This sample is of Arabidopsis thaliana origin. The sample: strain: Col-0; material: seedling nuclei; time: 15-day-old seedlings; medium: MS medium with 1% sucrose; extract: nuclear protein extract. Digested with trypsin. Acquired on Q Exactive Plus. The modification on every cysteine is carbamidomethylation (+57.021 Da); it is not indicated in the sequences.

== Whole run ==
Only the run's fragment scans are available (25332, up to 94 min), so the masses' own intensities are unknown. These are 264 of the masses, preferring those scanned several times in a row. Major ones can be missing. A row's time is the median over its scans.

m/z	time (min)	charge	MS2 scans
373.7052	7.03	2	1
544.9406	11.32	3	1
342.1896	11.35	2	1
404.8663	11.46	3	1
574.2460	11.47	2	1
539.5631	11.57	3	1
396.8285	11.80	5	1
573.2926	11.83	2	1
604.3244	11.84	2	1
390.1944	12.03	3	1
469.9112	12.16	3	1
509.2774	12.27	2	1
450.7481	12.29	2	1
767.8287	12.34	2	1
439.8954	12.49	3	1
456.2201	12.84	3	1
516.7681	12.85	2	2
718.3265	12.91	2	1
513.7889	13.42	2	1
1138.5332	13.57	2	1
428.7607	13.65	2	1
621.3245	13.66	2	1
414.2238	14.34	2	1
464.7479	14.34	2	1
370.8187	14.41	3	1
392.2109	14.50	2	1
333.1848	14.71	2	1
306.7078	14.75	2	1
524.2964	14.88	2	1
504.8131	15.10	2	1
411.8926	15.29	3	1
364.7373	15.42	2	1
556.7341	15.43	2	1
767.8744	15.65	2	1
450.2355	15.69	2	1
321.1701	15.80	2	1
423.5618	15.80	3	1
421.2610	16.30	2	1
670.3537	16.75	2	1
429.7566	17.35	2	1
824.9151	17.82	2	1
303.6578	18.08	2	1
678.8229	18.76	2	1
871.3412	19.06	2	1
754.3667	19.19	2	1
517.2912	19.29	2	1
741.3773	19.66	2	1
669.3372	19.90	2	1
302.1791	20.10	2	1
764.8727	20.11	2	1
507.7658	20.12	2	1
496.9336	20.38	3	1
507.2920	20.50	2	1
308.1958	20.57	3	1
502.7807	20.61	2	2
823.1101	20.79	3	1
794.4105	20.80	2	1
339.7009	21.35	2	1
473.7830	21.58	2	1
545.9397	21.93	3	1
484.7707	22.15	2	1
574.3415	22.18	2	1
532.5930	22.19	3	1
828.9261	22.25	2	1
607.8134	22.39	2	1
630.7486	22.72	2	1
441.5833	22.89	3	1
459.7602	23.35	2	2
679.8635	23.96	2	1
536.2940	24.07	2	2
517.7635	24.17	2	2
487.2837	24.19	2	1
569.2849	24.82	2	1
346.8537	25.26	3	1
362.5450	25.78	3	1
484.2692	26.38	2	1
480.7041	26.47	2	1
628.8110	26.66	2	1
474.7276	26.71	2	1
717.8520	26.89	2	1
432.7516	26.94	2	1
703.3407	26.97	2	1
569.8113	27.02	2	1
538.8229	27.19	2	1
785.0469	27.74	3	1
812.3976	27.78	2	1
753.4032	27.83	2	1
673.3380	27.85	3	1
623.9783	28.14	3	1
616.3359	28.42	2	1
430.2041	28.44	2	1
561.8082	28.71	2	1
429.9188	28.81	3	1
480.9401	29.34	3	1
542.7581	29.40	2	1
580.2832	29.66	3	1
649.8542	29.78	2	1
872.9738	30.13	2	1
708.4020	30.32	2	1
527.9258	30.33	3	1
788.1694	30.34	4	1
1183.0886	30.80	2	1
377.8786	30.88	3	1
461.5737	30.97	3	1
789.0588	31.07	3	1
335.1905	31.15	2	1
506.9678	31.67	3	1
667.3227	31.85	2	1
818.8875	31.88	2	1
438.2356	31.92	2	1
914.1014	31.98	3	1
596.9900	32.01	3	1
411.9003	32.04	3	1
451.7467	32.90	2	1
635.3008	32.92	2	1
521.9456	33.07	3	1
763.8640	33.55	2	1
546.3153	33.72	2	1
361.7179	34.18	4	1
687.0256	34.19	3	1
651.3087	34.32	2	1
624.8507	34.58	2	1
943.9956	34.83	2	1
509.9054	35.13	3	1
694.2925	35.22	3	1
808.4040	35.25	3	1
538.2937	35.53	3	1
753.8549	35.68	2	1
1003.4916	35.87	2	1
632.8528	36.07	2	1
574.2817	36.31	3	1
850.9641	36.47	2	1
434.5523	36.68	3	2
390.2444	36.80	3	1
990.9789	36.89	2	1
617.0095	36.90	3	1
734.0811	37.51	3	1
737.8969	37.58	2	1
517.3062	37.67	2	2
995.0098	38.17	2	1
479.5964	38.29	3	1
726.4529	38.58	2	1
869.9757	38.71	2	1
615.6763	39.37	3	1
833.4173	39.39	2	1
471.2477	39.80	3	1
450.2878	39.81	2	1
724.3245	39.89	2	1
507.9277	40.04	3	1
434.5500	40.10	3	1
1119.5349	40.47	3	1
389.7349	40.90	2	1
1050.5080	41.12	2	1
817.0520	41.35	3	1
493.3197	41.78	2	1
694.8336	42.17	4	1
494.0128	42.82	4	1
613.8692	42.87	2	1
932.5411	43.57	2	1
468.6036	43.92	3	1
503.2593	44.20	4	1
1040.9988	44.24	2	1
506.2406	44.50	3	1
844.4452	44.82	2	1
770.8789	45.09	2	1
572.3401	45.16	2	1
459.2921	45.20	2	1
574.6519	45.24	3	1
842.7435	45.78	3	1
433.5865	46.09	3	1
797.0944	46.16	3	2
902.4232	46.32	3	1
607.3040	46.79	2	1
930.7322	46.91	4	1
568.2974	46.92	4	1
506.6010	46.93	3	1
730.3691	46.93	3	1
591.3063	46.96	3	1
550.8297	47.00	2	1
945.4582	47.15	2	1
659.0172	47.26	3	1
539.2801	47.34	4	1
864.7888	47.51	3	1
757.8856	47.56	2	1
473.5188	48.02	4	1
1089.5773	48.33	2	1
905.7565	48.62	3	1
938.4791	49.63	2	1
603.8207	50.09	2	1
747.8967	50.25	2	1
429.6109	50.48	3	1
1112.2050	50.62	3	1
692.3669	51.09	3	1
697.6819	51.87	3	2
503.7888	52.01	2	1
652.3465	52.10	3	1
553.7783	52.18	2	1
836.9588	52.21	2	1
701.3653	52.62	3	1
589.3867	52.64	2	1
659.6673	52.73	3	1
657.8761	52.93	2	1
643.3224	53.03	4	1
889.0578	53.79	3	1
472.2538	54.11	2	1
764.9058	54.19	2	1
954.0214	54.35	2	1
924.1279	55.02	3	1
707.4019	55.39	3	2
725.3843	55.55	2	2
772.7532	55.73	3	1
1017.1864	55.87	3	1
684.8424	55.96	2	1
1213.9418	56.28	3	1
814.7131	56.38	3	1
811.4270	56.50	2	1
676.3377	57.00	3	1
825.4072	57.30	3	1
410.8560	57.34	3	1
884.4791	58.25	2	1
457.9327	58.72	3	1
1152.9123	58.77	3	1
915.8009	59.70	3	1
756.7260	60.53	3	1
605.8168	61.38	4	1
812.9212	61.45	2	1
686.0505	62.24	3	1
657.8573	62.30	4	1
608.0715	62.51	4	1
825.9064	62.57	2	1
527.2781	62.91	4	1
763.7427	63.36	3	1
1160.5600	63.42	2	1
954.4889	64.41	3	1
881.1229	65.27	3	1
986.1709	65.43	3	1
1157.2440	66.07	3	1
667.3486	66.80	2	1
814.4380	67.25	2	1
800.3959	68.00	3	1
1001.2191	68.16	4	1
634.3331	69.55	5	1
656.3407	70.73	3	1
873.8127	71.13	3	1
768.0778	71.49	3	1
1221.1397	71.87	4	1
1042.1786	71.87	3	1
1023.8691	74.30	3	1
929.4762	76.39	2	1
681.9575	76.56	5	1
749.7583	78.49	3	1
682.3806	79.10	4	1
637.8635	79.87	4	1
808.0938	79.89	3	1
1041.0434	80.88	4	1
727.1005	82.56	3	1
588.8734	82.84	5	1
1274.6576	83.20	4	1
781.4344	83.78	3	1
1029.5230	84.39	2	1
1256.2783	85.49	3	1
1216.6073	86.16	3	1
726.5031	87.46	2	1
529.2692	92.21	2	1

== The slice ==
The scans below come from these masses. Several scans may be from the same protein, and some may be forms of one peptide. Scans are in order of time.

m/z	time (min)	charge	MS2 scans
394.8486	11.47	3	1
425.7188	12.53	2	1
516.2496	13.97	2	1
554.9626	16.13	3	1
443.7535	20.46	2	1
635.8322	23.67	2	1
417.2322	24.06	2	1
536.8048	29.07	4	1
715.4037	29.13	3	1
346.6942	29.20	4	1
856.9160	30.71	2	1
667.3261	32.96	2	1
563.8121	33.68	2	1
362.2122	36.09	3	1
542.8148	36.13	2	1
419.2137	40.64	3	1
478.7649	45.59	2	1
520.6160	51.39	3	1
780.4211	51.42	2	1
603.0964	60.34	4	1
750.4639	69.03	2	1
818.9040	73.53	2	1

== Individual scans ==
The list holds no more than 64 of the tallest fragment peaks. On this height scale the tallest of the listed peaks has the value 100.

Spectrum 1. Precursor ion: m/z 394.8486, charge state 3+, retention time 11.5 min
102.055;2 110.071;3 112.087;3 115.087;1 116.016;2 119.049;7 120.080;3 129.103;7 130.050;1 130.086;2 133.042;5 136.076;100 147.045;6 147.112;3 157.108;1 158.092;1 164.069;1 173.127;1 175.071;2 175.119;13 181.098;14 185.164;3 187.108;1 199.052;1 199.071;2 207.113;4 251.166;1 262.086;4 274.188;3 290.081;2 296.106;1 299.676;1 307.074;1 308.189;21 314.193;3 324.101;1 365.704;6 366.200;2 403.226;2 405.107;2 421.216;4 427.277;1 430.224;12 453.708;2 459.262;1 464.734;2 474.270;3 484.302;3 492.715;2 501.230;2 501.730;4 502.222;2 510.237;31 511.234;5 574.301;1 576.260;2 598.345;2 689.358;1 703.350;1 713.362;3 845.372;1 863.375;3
Candidate sequences:
1. YCEDNGIRR (99%)
Protein: Copia-type polyprotein (T20K12.230, Q9M2D1)
Peak annotations:
175.119 y1
251.166 y4^2
308.189 y5^2
365.704 y6^2
430.224 y7^2
510.237 y8^2
324.101 b2
157.108 y1-H2O
158.092 y1-NH3
314.193 y2-NH3
427.277 y3-NH3
484.302 y4-NH3
598.345 y5-NH3
299.676 y5-NH3^2
713.362 y6-NH3
421.216 y7-H2O^2
501.230 y8-H2O^2
501.730 y8-NH3^2
296.106 a2
262.086 CE-CO internal
290.081 CE internal
405.107 CED internal
102.055 imm E
112.087 imm R-NH3
133.042 imm C(cam)
136.076 imm Y

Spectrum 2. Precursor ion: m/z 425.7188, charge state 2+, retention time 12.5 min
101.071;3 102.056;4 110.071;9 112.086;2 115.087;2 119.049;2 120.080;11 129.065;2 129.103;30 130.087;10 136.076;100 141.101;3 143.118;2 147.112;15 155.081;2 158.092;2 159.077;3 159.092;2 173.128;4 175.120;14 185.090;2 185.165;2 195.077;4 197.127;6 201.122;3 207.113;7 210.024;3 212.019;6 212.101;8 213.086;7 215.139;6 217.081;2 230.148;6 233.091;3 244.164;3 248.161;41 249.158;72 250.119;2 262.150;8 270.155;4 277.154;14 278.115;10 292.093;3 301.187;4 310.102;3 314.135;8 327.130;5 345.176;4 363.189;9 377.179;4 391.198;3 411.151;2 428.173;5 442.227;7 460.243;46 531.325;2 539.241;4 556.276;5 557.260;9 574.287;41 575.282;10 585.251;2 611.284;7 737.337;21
Candidate sequences:
1. LYNPDTK (99%)
Protein: Copia-type polyprotein (T20K12.230, Q9M2D1)
Peak annotations:
147.112 y1
248.161 y2
363.189 y3
460.243 y4
574.287 y5
737.337 y6
277.154 b2
391.198 b3
129.103 y1-H2O
130.087 y1-NH3
230.148 y2-H2O
345.176 y3-H2O
442.227 y4-H2O
556.276 y5-H2O
557.260 y5-NH3
249.158 a2
185.090 PD-CO internal
212.101 NP internal
213.086 PD internal
217.081 DT internal
250.119 YN-CO internal
278.115 YN internal
314.135 PDT internal
327.130 NPD internal
136.076 imm Y

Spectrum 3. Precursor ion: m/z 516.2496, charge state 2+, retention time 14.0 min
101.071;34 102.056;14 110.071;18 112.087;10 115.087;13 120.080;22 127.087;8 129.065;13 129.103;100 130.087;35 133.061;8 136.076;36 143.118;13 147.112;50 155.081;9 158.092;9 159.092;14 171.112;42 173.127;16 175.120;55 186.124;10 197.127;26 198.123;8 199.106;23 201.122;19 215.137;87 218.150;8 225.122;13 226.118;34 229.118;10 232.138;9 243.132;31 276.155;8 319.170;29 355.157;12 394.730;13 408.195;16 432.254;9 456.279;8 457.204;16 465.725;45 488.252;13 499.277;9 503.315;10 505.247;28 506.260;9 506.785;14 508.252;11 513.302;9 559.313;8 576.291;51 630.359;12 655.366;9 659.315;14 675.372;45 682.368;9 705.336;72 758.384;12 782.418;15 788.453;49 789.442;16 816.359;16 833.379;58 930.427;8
Candidate sequences:
1. TPQEAWSGR (99%)
Protein: Copia-type polyprotein (T20K12.230, Q9M2D1)
Peak annotations:
175.120 y1
232.138 y2
319.170 y3
505.247 y4
576.291 y5
705.336 y6
833.379 y7
930.427 y8
465.725 y8^2
199.106 b2
158.092 y1-NH3
816.359 y7-NH3
408.195 y7-H2O^2
457.204 y8-NH3^2
171.112 a2
355.157 PQE internal
101.071 imm Q
102.056 imm E
112.087 imm R-NH3
159.092 imm W

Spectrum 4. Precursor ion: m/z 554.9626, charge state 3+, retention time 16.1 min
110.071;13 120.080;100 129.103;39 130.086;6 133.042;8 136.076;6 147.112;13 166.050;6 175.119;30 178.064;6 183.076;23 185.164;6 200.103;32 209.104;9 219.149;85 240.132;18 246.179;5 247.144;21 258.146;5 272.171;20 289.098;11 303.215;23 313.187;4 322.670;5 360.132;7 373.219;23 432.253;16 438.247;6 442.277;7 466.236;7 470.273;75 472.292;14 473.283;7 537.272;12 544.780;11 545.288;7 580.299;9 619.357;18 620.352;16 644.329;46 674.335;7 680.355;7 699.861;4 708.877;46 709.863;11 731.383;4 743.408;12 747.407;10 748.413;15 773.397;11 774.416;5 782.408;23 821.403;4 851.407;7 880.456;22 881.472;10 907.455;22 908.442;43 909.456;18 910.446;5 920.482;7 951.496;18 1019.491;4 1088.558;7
Candidate sequences:
1. VFGSIAHAHVPDEKR (99%)
Protein: Copia-type polyprotein (T20K12.230, Q9M2D1)
Peak annotations:
175.119 y1
303.215 y2
432.253 y3
644.329 y5
322.670 y5^2
743.408 y6
880.456 y7
951.496 y8
1088.558 y9
544.780 y9^2
580.299 y10^2
680.355 y12^2
708.877 y13^2
782.408 y14^2
247.144 b2
920.482 b9
699.861 y13-H2O^2
773.397 y14-H2O^2
219.149 a2
209.104 AH internal
240.132 EK-H2O internal
258.146 EK internal
110.071 imm H
120.080 imm F
Apparently also in the isolation window: AQCQFVTPR, charge 2, m/z 553.78; its peaks: b2 200.103, y2 272.171, b3 360.132, y3 373.219, y5 619.357, y6 747.407

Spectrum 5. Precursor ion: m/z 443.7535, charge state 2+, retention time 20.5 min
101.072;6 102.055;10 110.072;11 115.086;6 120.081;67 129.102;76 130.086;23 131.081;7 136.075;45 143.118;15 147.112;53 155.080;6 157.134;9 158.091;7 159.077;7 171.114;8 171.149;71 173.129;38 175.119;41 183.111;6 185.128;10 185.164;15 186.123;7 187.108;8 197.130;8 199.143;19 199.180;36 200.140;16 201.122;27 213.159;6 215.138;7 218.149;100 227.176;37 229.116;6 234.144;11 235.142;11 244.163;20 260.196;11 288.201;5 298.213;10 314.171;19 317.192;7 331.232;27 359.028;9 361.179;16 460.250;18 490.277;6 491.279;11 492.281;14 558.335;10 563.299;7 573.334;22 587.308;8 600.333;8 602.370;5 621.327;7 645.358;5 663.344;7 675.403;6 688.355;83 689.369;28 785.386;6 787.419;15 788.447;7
Candidate sequences:
1. VVDLVGER (99%)
Protein: Uncharacterized protein (At5g64250, A0A654GDX4)
Peak annotations:
175.119 y1
361.179 y3
460.250 y4
573.334 y5
688.355 y6
787.419 y7
199.143 b2
314.171 b3
158.091 y1-NH3
171.149 a2
102.055 imm E

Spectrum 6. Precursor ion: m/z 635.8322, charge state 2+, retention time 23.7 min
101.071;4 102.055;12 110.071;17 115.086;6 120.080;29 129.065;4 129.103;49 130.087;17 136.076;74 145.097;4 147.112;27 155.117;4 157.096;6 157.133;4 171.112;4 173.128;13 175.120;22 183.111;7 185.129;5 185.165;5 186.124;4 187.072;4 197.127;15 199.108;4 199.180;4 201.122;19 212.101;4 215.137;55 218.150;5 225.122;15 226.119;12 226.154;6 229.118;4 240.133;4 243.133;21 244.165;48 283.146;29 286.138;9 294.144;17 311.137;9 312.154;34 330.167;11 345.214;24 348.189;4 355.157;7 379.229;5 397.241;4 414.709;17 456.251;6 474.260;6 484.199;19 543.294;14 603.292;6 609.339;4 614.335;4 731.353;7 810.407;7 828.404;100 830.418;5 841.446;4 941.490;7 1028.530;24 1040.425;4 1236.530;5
Candidate sequences:
1. ELSLPQEEPTK (90%)
2. ELSLPQEETPK (10%)
The peaks leave doubt about the order of one residue pair.
Protein: Copia-type polyprotein (T20K12.230, Q9M2D1)
Peak annotations, taking the likeliest candidate:
147.112 y1
345.214 y3
474.260 y4
603.292 y5
731.353 y6
828.404 y7
414.709 y7^2
941.490 y8
1028.530 y9
243.133 b2
330.167 b3
129.103 y1-H2O
130.087 y1-NH3
456.251 y4-H2O
810.407 y7-H2O
225.122 b2-H2O
312.154 b3-H2O
102.055 a1
215.137 a2
171.112 PT-CO internal
173.128 LS-CO internal
183.111 LS-H2O internal
199.108 PT internal
201.122 LS internal
226.119 PQ internal
355.157 PQE internal
484.199 PQEE internal
101.071 imm Q

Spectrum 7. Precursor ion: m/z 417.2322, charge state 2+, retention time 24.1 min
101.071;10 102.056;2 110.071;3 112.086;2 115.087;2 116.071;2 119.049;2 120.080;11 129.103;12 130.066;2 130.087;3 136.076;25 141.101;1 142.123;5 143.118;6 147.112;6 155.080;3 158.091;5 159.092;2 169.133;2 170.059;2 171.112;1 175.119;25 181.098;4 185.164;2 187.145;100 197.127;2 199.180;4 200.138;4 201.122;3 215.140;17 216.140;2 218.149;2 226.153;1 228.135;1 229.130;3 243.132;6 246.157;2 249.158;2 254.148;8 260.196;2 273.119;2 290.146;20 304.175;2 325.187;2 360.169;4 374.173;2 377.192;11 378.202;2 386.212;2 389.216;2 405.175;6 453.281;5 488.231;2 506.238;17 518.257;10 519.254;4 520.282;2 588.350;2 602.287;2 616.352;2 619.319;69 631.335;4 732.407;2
Candidate sequences:
1. TILEMAR (99%)
Protein: Copia-type polyprotein (T20K12.230, Q9M2D1)
Peak annotations:
175.119 y1
246.157 y2
377.192 y3
506.238 y4
619.319 y5
732.407 y6
215.140 b2
158.091 y1-NH3
229.130 y2-NH3
360.169 y3-NH3
488.231 y4-H2O
602.287 y5-NH3
197.127 b2-H2O
187.145 a2
243.132 LE internal
374.173 LEM internal
102.056 imm E
112.086 imm R-NH3

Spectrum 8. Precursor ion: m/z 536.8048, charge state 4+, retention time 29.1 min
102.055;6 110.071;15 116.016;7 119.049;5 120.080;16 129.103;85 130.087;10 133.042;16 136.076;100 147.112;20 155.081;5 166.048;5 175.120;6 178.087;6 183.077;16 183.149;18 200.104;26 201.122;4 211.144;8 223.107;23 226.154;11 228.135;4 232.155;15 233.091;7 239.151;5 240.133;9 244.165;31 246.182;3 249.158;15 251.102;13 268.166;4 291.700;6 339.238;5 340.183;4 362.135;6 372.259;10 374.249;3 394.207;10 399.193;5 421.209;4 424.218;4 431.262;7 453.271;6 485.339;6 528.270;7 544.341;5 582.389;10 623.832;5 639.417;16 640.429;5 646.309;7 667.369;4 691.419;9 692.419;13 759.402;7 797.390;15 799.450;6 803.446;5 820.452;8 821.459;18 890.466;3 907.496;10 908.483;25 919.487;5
Candidate sequences:
1. AQKPLELIHTDVCGPIKPK (99%)
Protein: Copia-type polyprotein (T20K12.230, Q9M2D1)
Peak annotations:
147.112 y1
244.165 y2
372.259 y3
485.339 y4
582.389 y5
291.700 y5^2
639.417 y6
799.450 y7
200.104 b2
667.369 b6
623.832 b11^2
129.103 y1-H2O
130.087 y1-NH3
226.154 y2-H2O
183.077 b2-NH3
268.166 GPI internal
339.238 KPL internal
340.183 PLE internal
453.271 PLEL internal
102.055 imm E
110.071 imm H
133.042 imm C(cam)

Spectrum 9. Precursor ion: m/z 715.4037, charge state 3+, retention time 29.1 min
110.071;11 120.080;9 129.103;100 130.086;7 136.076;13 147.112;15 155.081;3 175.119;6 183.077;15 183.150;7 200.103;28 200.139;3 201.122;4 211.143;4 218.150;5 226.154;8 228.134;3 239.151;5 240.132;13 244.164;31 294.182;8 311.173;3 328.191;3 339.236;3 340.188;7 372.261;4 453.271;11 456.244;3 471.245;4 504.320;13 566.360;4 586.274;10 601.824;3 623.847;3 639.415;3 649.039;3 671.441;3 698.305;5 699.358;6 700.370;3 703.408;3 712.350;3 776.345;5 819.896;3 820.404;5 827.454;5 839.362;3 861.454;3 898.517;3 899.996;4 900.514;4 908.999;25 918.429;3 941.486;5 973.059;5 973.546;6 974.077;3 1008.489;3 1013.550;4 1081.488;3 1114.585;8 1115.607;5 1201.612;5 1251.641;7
The same neutral mass as scan 8, in a different charge state and at about the same time. Shared peaks include that scan's b2, b11^2, y1, y2, y3 and y6.
Candidate sequences:
1. AQKPLELIHTDVCGPIKPK (99%)
Protein: Copia-type polyprotein (T20K12.230, Q9M2D1)
Peak annotations:
147.112 y1
244.164 y2
372.261 y3
639.415 y6
898.517 y8
1013.550 y9
1114.585 y10
1251.641 y11
908.999 y16^2
973.059 y17^2
649.039 y17^3
200.103 b2
623.847 b11^2
129.103 y1-H2O
130.086 y1-NH3
226.154 y2-H2O
899.996 y16-H2O^2
183.077 b2-NH3
311.173 b3-NH3
339.236 KPL internal
340.188 PLE internal
453.271 PLEL internal
703.408 PLELIH internal
110.071 imm H
Apparently also in the isolation window: RWQDIKNPGSVNQDPIFK, charge 3, m/z 714.71; its peaks: y2 294.182, b3 471.245, y4 504.320, b4 586.274, b5 699.358, b6 827.454, b7 941.486, y11 1201.612

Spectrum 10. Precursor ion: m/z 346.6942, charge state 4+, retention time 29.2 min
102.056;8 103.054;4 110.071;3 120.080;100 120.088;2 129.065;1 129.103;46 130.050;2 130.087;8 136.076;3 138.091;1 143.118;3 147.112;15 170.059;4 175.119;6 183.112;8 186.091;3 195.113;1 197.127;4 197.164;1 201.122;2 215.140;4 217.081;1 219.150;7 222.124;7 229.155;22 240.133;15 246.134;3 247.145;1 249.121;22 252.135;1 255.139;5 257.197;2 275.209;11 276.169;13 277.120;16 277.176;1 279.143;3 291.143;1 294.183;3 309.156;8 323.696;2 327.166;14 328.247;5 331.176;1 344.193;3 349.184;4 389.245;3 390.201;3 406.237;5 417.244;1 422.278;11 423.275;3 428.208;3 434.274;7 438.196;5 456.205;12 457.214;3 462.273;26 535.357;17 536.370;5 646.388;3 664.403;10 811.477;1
Candidate sequences:
1. EKSEVFEIFKK (99%)
Protein: Copia-type polyprotein (T20K12.230, Q9M2D1)
Peak annotations:
147.112 y1
275.209 y2
422.278 y3
535.357 y4
664.403 y5
811.477 y6
406.237 y6^2
129.103 y1-H2O
130.087 y1-NH3
257.197 y2-H2O
646.388 y5-H2O
323.696 y5-H2O^2
240.133 b2-H2O
327.166 b3-H2O
456.205 b4-H2O
102.056 a1
217.081 SE internal
219.150 VF-CO internal
247.145 VF internal
249.121 FE-CO internal
276.169 FK internal
277.120 FE internal
390.201 FEI internal
120.080 imm F

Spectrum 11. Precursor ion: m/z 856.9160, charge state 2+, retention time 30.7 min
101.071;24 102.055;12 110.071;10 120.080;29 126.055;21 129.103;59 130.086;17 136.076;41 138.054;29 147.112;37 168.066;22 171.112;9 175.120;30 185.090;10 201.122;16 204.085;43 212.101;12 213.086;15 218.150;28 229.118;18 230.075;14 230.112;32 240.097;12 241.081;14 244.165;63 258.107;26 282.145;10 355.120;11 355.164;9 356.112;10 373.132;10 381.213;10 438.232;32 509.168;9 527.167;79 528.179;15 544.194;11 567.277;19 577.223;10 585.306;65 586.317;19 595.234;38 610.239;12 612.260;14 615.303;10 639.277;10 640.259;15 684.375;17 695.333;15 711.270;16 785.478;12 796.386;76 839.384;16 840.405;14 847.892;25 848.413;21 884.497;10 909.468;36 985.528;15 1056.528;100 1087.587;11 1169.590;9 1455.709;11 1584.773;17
Candidate sequences:
1. QEDNGIFITQEGYAK (99%)
Protein: Copia-type polyprotein (T20K12.230, Q9M2D1)
Peak annotations:
147.112 y1
218.150 y2
381.213 y3
438.232 y4
567.277 y5
695.333 y6
796.386 y7
909.468 y8
1056.528 y9
585.306 y10^2
1455.709 y13
1584.773 y14
258.107 b2
373.132 b3
544.194 b5
129.103 y1-H2O
130.086 y1-NH3
201.122 y2-NH3
240.097 b2-H2O
241.081 b2-NH3
355.120 b3-H2O
356.112 b3-NH3
527.167 b5-NH3
639.277 b6-H2O
640.259 b6-NH3
101.071 a1
230.112 a2
847.892 prec-H2O^2
171.112 GI internal
230.075 DN internal
102.055 imm E
120.080 imm F
136.076 imm Y

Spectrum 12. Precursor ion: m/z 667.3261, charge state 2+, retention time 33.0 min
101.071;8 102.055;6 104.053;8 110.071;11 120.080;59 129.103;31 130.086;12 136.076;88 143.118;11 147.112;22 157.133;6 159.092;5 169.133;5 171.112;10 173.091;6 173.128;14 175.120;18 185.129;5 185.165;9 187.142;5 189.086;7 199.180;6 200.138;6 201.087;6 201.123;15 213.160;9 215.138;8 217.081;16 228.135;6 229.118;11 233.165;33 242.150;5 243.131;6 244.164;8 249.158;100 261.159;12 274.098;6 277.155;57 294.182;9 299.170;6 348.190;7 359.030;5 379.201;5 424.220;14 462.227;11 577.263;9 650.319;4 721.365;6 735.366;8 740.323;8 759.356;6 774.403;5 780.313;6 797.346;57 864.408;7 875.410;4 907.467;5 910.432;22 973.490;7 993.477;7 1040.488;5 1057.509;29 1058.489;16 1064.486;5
Candidate sequences:
1. YIFIGYDNNSK (99%)
Protein: Copia-type polyprotein (T20K12.230, Q9M2D1)
Peak annotations:
147.112 y1
348.190 y3
462.227 y4
577.263 y5
740.323 y6
797.346 y7
910.432 y8
1057.509 y9
277.155 b2
424.220 b3
129.103 y1-H2O
130.086 y1-NH3
780.313 y7-NH3
1040.488 y9-NH3
249.158 a2
143.118 IG-CO internal
171.112 IG internal
233.165 IF-CO internal
261.159 IF internal
120.080 imm F
136.076 imm Y

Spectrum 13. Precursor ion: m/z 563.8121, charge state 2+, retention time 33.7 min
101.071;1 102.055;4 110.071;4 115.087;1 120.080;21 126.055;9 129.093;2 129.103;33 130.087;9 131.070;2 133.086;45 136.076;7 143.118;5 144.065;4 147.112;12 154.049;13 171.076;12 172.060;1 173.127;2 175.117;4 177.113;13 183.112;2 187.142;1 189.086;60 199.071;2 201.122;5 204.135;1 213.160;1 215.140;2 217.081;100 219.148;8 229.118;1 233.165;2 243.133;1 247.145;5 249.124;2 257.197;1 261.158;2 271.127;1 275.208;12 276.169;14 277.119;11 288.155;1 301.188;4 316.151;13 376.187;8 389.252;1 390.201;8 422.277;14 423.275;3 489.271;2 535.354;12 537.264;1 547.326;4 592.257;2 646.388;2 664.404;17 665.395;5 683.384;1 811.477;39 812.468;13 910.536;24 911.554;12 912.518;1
Relative to scan 10, this peptide measures about 257.14 Da lighter. Recurring here: scan 10's y1, y2, y3, y4, y5 and y6.
Candidate sequences:
1. SEVFEIFKK (99%)
Protein: Copia-type polyprotein (T20K12.230, Q9M2D1)
Peak annotations:
147.112 y1
275.208 y2
422.277 y3
535.354 y4
664.404 y5
811.477 y6
910.536 y7
217.081 b2
316.151 b3
592.257 b5
129.103 y1-H2O
130.087 y1-NH3
257.197 y2-H2O
646.388 y5-H2O
199.071 b2-H2O
189.086 a2
288.155 a3
201.122 EV-CO internal
215.140 EI-CO internal
219.148 VF-CO internal
229.118 EV internal
233.165 IF-CO internal
243.133 EI internal
247.145 VF internal
249.124 FE-CO internal
261.158 IF internal
276.169 FK internal
277.119 FE internal
376.187 EVF internal
389.252 IFK internal
390.201 FEI internal
489.271 VFEI internal
102.055 imm E
120.080 imm F

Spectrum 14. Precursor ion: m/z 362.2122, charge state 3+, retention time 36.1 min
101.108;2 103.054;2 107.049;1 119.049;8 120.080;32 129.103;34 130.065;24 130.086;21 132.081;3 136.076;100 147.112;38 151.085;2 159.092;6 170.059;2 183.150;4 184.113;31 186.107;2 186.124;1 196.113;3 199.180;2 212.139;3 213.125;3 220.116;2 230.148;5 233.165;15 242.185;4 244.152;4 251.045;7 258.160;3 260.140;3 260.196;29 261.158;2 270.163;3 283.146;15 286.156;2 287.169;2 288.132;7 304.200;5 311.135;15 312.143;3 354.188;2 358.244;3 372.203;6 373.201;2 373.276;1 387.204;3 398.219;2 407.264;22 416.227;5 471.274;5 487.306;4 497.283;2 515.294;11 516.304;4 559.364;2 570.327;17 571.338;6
Candidate sequences:
1. KTWVYFLK (99%)
Protein: Copia-type polyprotein (T20K12.230, Q9M2D1)
Peak annotations:
147.112 y1
260.196 y2
407.264 y3
570.327 y4
230.148 b2
416.227 b3
515.294 b4
129.103 y1-H2O
130.086 y1-NH3
242.185 y2-H2O
212.139 b2-H2O
213.125 b2-NH3
398.219 b3-H2O
497.283 b4-H2O
101.108 a1
233.165 FL-CO internal
260.140 TW-CO internal
261.158 FL internal
288.132 TW internal
311.135 YF internal
387.204 TWV internal
120.080 imm F
136.076 imm Y
159.092 imm W

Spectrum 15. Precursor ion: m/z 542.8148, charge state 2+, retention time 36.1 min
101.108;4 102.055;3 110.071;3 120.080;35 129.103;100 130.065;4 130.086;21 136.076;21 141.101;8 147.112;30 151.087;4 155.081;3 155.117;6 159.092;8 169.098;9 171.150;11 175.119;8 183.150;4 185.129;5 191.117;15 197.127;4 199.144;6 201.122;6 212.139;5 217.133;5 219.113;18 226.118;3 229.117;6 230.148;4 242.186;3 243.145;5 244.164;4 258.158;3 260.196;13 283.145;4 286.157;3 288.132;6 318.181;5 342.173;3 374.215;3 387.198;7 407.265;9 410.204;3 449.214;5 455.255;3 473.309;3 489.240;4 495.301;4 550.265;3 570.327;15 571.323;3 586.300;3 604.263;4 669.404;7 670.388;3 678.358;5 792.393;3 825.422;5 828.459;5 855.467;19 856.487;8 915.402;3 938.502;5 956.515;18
Same neutral mass as scan 14, at another charge and at about the same time. Shared peaks include scan 14's b2, y1, y2, y3 and y4.
Candidate sequences:
1. KTWVYFLK (99%)
Protein: Copia-type polyprotein (T20K12.230, Q9M2D1)
Peak annotations:
147.112 y1
260.196 y2
407.265 y3
570.327 y4
669.404 y5
855.467 y6
956.515 y7
230.148 b2
678.358 b5
825.422 b6
938.502 b7
129.103 y1-H2O
130.086 y1-NH3
242.186 y2-H2O
212.139 b2-H2O
101.108 a1
288.132 TW internal
387.198 TWV internal
410.204 VYF internal
449.214 WVY internal
550.265 TWVY internal
120.080 imm F
136.076 imm Y
159.092 imm W

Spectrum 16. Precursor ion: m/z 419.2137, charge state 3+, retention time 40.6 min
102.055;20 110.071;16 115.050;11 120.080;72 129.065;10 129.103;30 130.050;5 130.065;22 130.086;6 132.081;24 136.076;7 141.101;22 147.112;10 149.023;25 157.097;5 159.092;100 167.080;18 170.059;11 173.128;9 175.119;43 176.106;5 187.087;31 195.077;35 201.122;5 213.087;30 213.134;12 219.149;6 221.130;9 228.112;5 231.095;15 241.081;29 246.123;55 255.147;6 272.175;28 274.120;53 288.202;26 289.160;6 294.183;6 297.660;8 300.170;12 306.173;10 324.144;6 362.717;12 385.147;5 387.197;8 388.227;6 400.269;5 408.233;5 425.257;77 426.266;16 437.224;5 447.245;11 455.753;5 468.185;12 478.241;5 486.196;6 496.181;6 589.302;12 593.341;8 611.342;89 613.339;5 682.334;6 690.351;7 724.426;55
Candidate sequences:
1. EESWLWHLR (99%)
Protein: Copia-type polyprotein (T20K12.230, Q9M2D1)
Peak annotations:
175.119 y1
288.202 y2
425.257 y3
213.134 y3^2
611.342 y4
306.173 y4^2
724.426 y5
362.717 y5^2
455.753 y6^2
408.233 y3-NH3
297.660 y4-NH3^2
447.245 y6-NH3^2
241.081 b2-H2O
102.055 a1
231.095 a2
246.123 SW-CO internal
272.175 WL-CO internal
274.120 SW internal
300.170 WL internal
324.144 WH internal
110.071 imm H
159.092 imm W

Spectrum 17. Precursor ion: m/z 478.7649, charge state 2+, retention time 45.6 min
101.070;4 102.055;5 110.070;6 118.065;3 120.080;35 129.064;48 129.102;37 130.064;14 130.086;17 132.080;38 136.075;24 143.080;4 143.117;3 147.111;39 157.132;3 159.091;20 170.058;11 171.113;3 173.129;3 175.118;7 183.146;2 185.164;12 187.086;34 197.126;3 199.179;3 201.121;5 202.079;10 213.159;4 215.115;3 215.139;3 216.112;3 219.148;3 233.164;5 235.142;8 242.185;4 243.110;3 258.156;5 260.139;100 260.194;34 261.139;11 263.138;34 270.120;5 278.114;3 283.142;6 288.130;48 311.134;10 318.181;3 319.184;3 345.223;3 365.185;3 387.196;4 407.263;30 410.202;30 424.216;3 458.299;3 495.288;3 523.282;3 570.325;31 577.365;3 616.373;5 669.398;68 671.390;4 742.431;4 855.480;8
Compared with scan 14, this peptide measures about 128.10 Da lighter. The peaks in common include that scan's y1, y2, y3 and y4. Shifted by that mass: scan 14's b3 to 288.130 (b2 here), b4 to 387.196 (b3 here).
Candidate sequences:
1. TWVYFLK (99%)
Protein: Copia-type polyprotein (T20K12.230, Q9M2D1)
Peak annotations:
147.111 y1
260.194 y2
407.263 y3
570.325 y4
669.398 y5
855.480 y6
288.130 b2
387.196 b3
129.102 y1-H2O
130.086 y1-NH3
242.185 y2-H2O
270.120 b2-H2O
260.139 a2
235.142 VY-CO internal
263.138 VY internal
283.142 YF-CO internal
311.134 YF internal
410.202 VYF internal
120.080 imm F
136.075 imm Y
159.091 imm W

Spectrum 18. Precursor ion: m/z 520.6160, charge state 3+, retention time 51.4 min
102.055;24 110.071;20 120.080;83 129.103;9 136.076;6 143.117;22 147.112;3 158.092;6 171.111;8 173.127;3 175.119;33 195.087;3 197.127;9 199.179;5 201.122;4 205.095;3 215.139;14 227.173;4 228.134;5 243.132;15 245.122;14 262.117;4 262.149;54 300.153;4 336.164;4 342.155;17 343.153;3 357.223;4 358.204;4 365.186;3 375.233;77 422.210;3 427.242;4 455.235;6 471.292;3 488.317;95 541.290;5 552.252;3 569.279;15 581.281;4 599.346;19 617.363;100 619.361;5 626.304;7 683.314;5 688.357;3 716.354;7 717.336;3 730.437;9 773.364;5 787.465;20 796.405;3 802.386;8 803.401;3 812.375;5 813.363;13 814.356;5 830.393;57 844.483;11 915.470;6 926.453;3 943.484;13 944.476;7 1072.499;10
Candidate sequences:
1. FGHLNFGGLELLSR (99%)
Protein: Copia-type polyprotein (T20K12.230, Q9M2D1)
Peak annotations:
175.119 y1
262.149 y2
375.233 y3
488.317 y4
617.363 y5
730.437 y6
787.465 y7
844.483 y8
205.095 b2
342.155 b3
455.235 b4
569.279 b5
716.354 b6
773.364 b7
830.393 b8
943.484 b9
1072.499 b10
158.092 y1-NH3
245.122 y2-NH3
357.223 y3-H2O
358.204 y3-NH3
471.292 y4-NH3
599.346 y5-H2O
552.252 b5-NH3
812.375 b8-H2O
813.363 b8-NH3
926.453 b9-NH3
427.242 a4
688.357 a6
143.117 GL-CO internal
171.111 GL internal
173.127 LS-CO internal
195.087 GH internal
199.179 LL-CO internal
201.122 LS internal
215.139 LE-CO internal
227.173 LL internal
228.134 LN internal
243.132 LE internal
262.117 NF internal
300.153 GLE internal
422.210 GHLN internal
102.055 imm E
110.071 imm H
120.080 imm F

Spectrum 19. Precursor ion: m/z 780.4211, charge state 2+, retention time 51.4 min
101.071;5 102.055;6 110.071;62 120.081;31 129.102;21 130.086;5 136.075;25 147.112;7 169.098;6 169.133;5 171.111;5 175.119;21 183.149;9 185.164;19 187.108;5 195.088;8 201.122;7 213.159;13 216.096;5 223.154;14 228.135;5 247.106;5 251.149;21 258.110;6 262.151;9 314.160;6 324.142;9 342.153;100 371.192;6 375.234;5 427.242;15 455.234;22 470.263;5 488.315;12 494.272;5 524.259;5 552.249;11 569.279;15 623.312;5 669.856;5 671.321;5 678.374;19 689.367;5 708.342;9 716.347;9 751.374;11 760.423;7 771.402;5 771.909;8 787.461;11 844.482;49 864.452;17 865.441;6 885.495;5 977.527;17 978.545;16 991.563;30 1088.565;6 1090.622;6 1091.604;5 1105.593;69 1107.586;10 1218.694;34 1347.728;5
Same neutral mass as scan 18, in a different charge state and at about the same time. The peaks in common include scan 18's b5, b6, y1, y2, y3, y4, y7 and y8.
Candidate sequences:
1. FGHLNFGGLELLSR (99%)
Protein: Copia-type polyprotein (T20K12.230, Q9M2D1)
Peak annotations:
175.119 y1
262.151 y2
375.234 y3
488.315 y4
787.461 y7
844.482 y8
991.563 y9
1105.593 y10
1218.694 y11
678.374 y12^2
342.153 b3
455.234 b4
569.279 b5
716.347 b6
1088.565 y10-NH3
669.856 y12-NH3^2
324.142 b3-H2O
552.249 b5-NH3
314.160 a3
427.242 a4
771.402 prec-H2O^2
771.909 prec-NH3^2
171.111 GL internal
195.088 GH internal
201.122 LS internal
223.154 HL-CO internal
228.135 LN internal
251.149 HL internal
102.055 imm E
110.071 imm H
120.081 imm F

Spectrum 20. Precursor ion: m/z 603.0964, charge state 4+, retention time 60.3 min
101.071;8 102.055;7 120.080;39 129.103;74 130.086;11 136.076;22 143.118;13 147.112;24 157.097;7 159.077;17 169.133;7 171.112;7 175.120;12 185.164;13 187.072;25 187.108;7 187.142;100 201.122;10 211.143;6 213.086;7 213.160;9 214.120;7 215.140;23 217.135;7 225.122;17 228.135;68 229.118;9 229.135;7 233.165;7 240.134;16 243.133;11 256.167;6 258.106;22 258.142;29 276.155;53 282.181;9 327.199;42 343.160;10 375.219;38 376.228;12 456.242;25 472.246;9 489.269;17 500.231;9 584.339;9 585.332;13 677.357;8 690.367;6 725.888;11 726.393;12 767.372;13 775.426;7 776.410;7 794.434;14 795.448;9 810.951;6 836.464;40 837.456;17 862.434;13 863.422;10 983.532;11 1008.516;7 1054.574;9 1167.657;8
Candidate sequences:
1. TLTEKPFGIGVVLAFPHDLNIK (90%)
Protein: Uncharacterized protein (At5g64250, A0A654GDX4)
Peak annotations:
147.112 y1
836.464 y7
983.532 y8
1054.574 y9
1167.657 y10
584.339 y10^2
215.140 b2
129.103 y1-H2O
130.086 y1-NH3
585.332 y5-NH3
187.142 a2
228.135 GIG internal
256.167 GVV internal
343.160 DLN internal
102.055 imm E
120.080 imm F

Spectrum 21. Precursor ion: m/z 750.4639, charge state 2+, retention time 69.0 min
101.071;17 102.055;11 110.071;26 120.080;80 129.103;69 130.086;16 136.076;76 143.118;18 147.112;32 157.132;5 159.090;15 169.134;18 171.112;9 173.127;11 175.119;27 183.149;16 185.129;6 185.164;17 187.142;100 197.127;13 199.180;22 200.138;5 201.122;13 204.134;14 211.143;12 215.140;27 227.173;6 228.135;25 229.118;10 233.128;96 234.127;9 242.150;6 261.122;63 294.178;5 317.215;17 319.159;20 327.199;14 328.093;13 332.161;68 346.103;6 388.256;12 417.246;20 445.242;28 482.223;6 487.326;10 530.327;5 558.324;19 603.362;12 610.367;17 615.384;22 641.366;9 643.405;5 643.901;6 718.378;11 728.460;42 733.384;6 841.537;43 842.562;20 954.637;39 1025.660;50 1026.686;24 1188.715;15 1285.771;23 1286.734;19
Candidate sequences:
1. TIPYALLLQVAGLK (99%)
Protein: ENHANCED DISEASE RESISTANCE protein (DUF1336) (At5g35180, F4JYC1)
Peak annotations:
147.112 y1
317.215 y3
388.256 y4
487.326 y5
615.384 y6
728.460 y7
841.537 y8
954.637 y9
1025.660 y10
1188.715 y11
1285.771 y12
643.405 y12^2
215.140 b2
129.103 y1-H2O
130.086 y1-NH3
197.127 b2-H2O
294.178 b3-H2O
641.366 b6-H2O
187.142 a2
228.135 VAG internal
242.150 AGL internal
332.161 PYA internal
445.242 IPYA internal
558.324 PYALL internal
101.071 imm Q
136.076 imm Y
643.901 y12^2 isotope

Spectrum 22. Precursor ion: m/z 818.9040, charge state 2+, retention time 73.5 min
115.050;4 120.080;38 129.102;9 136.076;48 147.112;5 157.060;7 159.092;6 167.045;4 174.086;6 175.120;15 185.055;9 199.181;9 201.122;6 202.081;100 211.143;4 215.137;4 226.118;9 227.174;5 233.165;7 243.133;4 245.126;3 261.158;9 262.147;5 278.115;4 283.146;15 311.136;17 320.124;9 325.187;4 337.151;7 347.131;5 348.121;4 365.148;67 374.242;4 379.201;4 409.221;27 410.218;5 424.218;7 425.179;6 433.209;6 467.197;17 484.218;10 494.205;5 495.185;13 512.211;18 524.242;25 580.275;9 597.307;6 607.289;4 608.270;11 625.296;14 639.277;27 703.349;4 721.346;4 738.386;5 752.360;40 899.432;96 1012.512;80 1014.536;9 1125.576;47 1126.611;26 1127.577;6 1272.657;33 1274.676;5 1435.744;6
Candidate sequences:
1. SNYFLLFIDDFSR (99%)
Protein: Copia-type polyprotein (T20K12.230, Q9M2D1)
Peak annotations:
175.120 y1
262.147 y2
409.221 y3
524.242 y4
639.277 y5
752.360 y6
899.432 y7
1012.512 y8
1125.576 y9
1272.657 y10
1435.744 y11
202.081 b2
365.148 b3
512.211 b4
625.296 b5
738.386 b6
245.126 y2-NH3
185.055 b2-NH3
347.131 b3-H2O
348.121 b3-NH3
494.205 b4-H2O
495.185 b4-NH3
607.289 b5-H2O
608.270 b5-NH3
721.346 b6-NH3
174.086 a2
337.151 a3
484.218 a4
597.307 a5
199.181 LL-CO internal
227.174 LL internal
233.165 FL-CO internal
261.158 FL internal
278.115 NY internal
374.242 FLL internal
120.080 imm F
136.076 imm Y

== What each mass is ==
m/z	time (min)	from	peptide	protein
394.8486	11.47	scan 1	YCEDNGIRR	T20K12.230
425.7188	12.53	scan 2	LYNPDTK	T20K12.230
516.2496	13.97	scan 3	TPQEAWSGR	T20K12.230
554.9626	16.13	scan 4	VFGSIAHAHVPDEKR	T20K12.230
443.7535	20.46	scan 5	VVDLVGER	Uncharacterized protein (A0A654GDX4)
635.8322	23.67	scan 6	ELSLPQEEPTK	T20K12.230
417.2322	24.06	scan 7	TILEMAR	T20K12.230
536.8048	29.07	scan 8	AQKPLELIHTDVCGPIKPK	T20K12.230
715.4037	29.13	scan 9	AQKPLELIHTDVCGPIKPK	T20K12.230
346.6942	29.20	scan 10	EKSEVFEIFKK	T20K12.230
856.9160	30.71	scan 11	QEDNGIFITQEGYAK	T20K12.230
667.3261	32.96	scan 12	YIFIGYDNNSK	T20K12.230
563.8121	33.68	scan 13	SEVFEIFKK	T20K12.230
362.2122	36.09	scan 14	KTWVYFLK	T20K12.230
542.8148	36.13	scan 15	KTWVYFLK	T20K12.230
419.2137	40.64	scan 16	EESWLWHLR	T20K12.230
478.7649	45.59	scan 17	TWVYFLK	T20K12.230
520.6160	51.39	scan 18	FGHLNFGGLELLSR	T20K12.230
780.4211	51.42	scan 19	FGHLNFGGLELLSR	T20K12.230
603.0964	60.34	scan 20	TLTEKPFGIGVVLAFPHDLNIK	Uncharacterized protein (A0A654GDX4)
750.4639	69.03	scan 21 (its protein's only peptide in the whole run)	TIPYALLLQVAGLK	ENHANCED DISEASE RESISTANCE protein (DUF1336) (F4JYC1) (rests on one peptide)
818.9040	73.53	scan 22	SNYFLLFIDDFSR	T20K12.230

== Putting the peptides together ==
- Scans 1, 2, 3, 4, 6, 7, 8, 9, 10, 11, 12, 13, 14, 15, 16, 17, 18, 19 and 22: 16 peptides of Copia-type polyprotein (T20K12.230, Q9M2D1). These scans cover residues 463-485, 523-541, 546-577, 609-617, 637-643, 679-687, 696-710, 720-730, 734-740, 1074-1088 and 1258-1268 of its 1352 residues.
- Scans 5 and 20: 2 peptides of Uncharacterized protein (At5g64250, A0A654GDX4). These scans cover residues 58-79 and 156-163 of its 333 residues.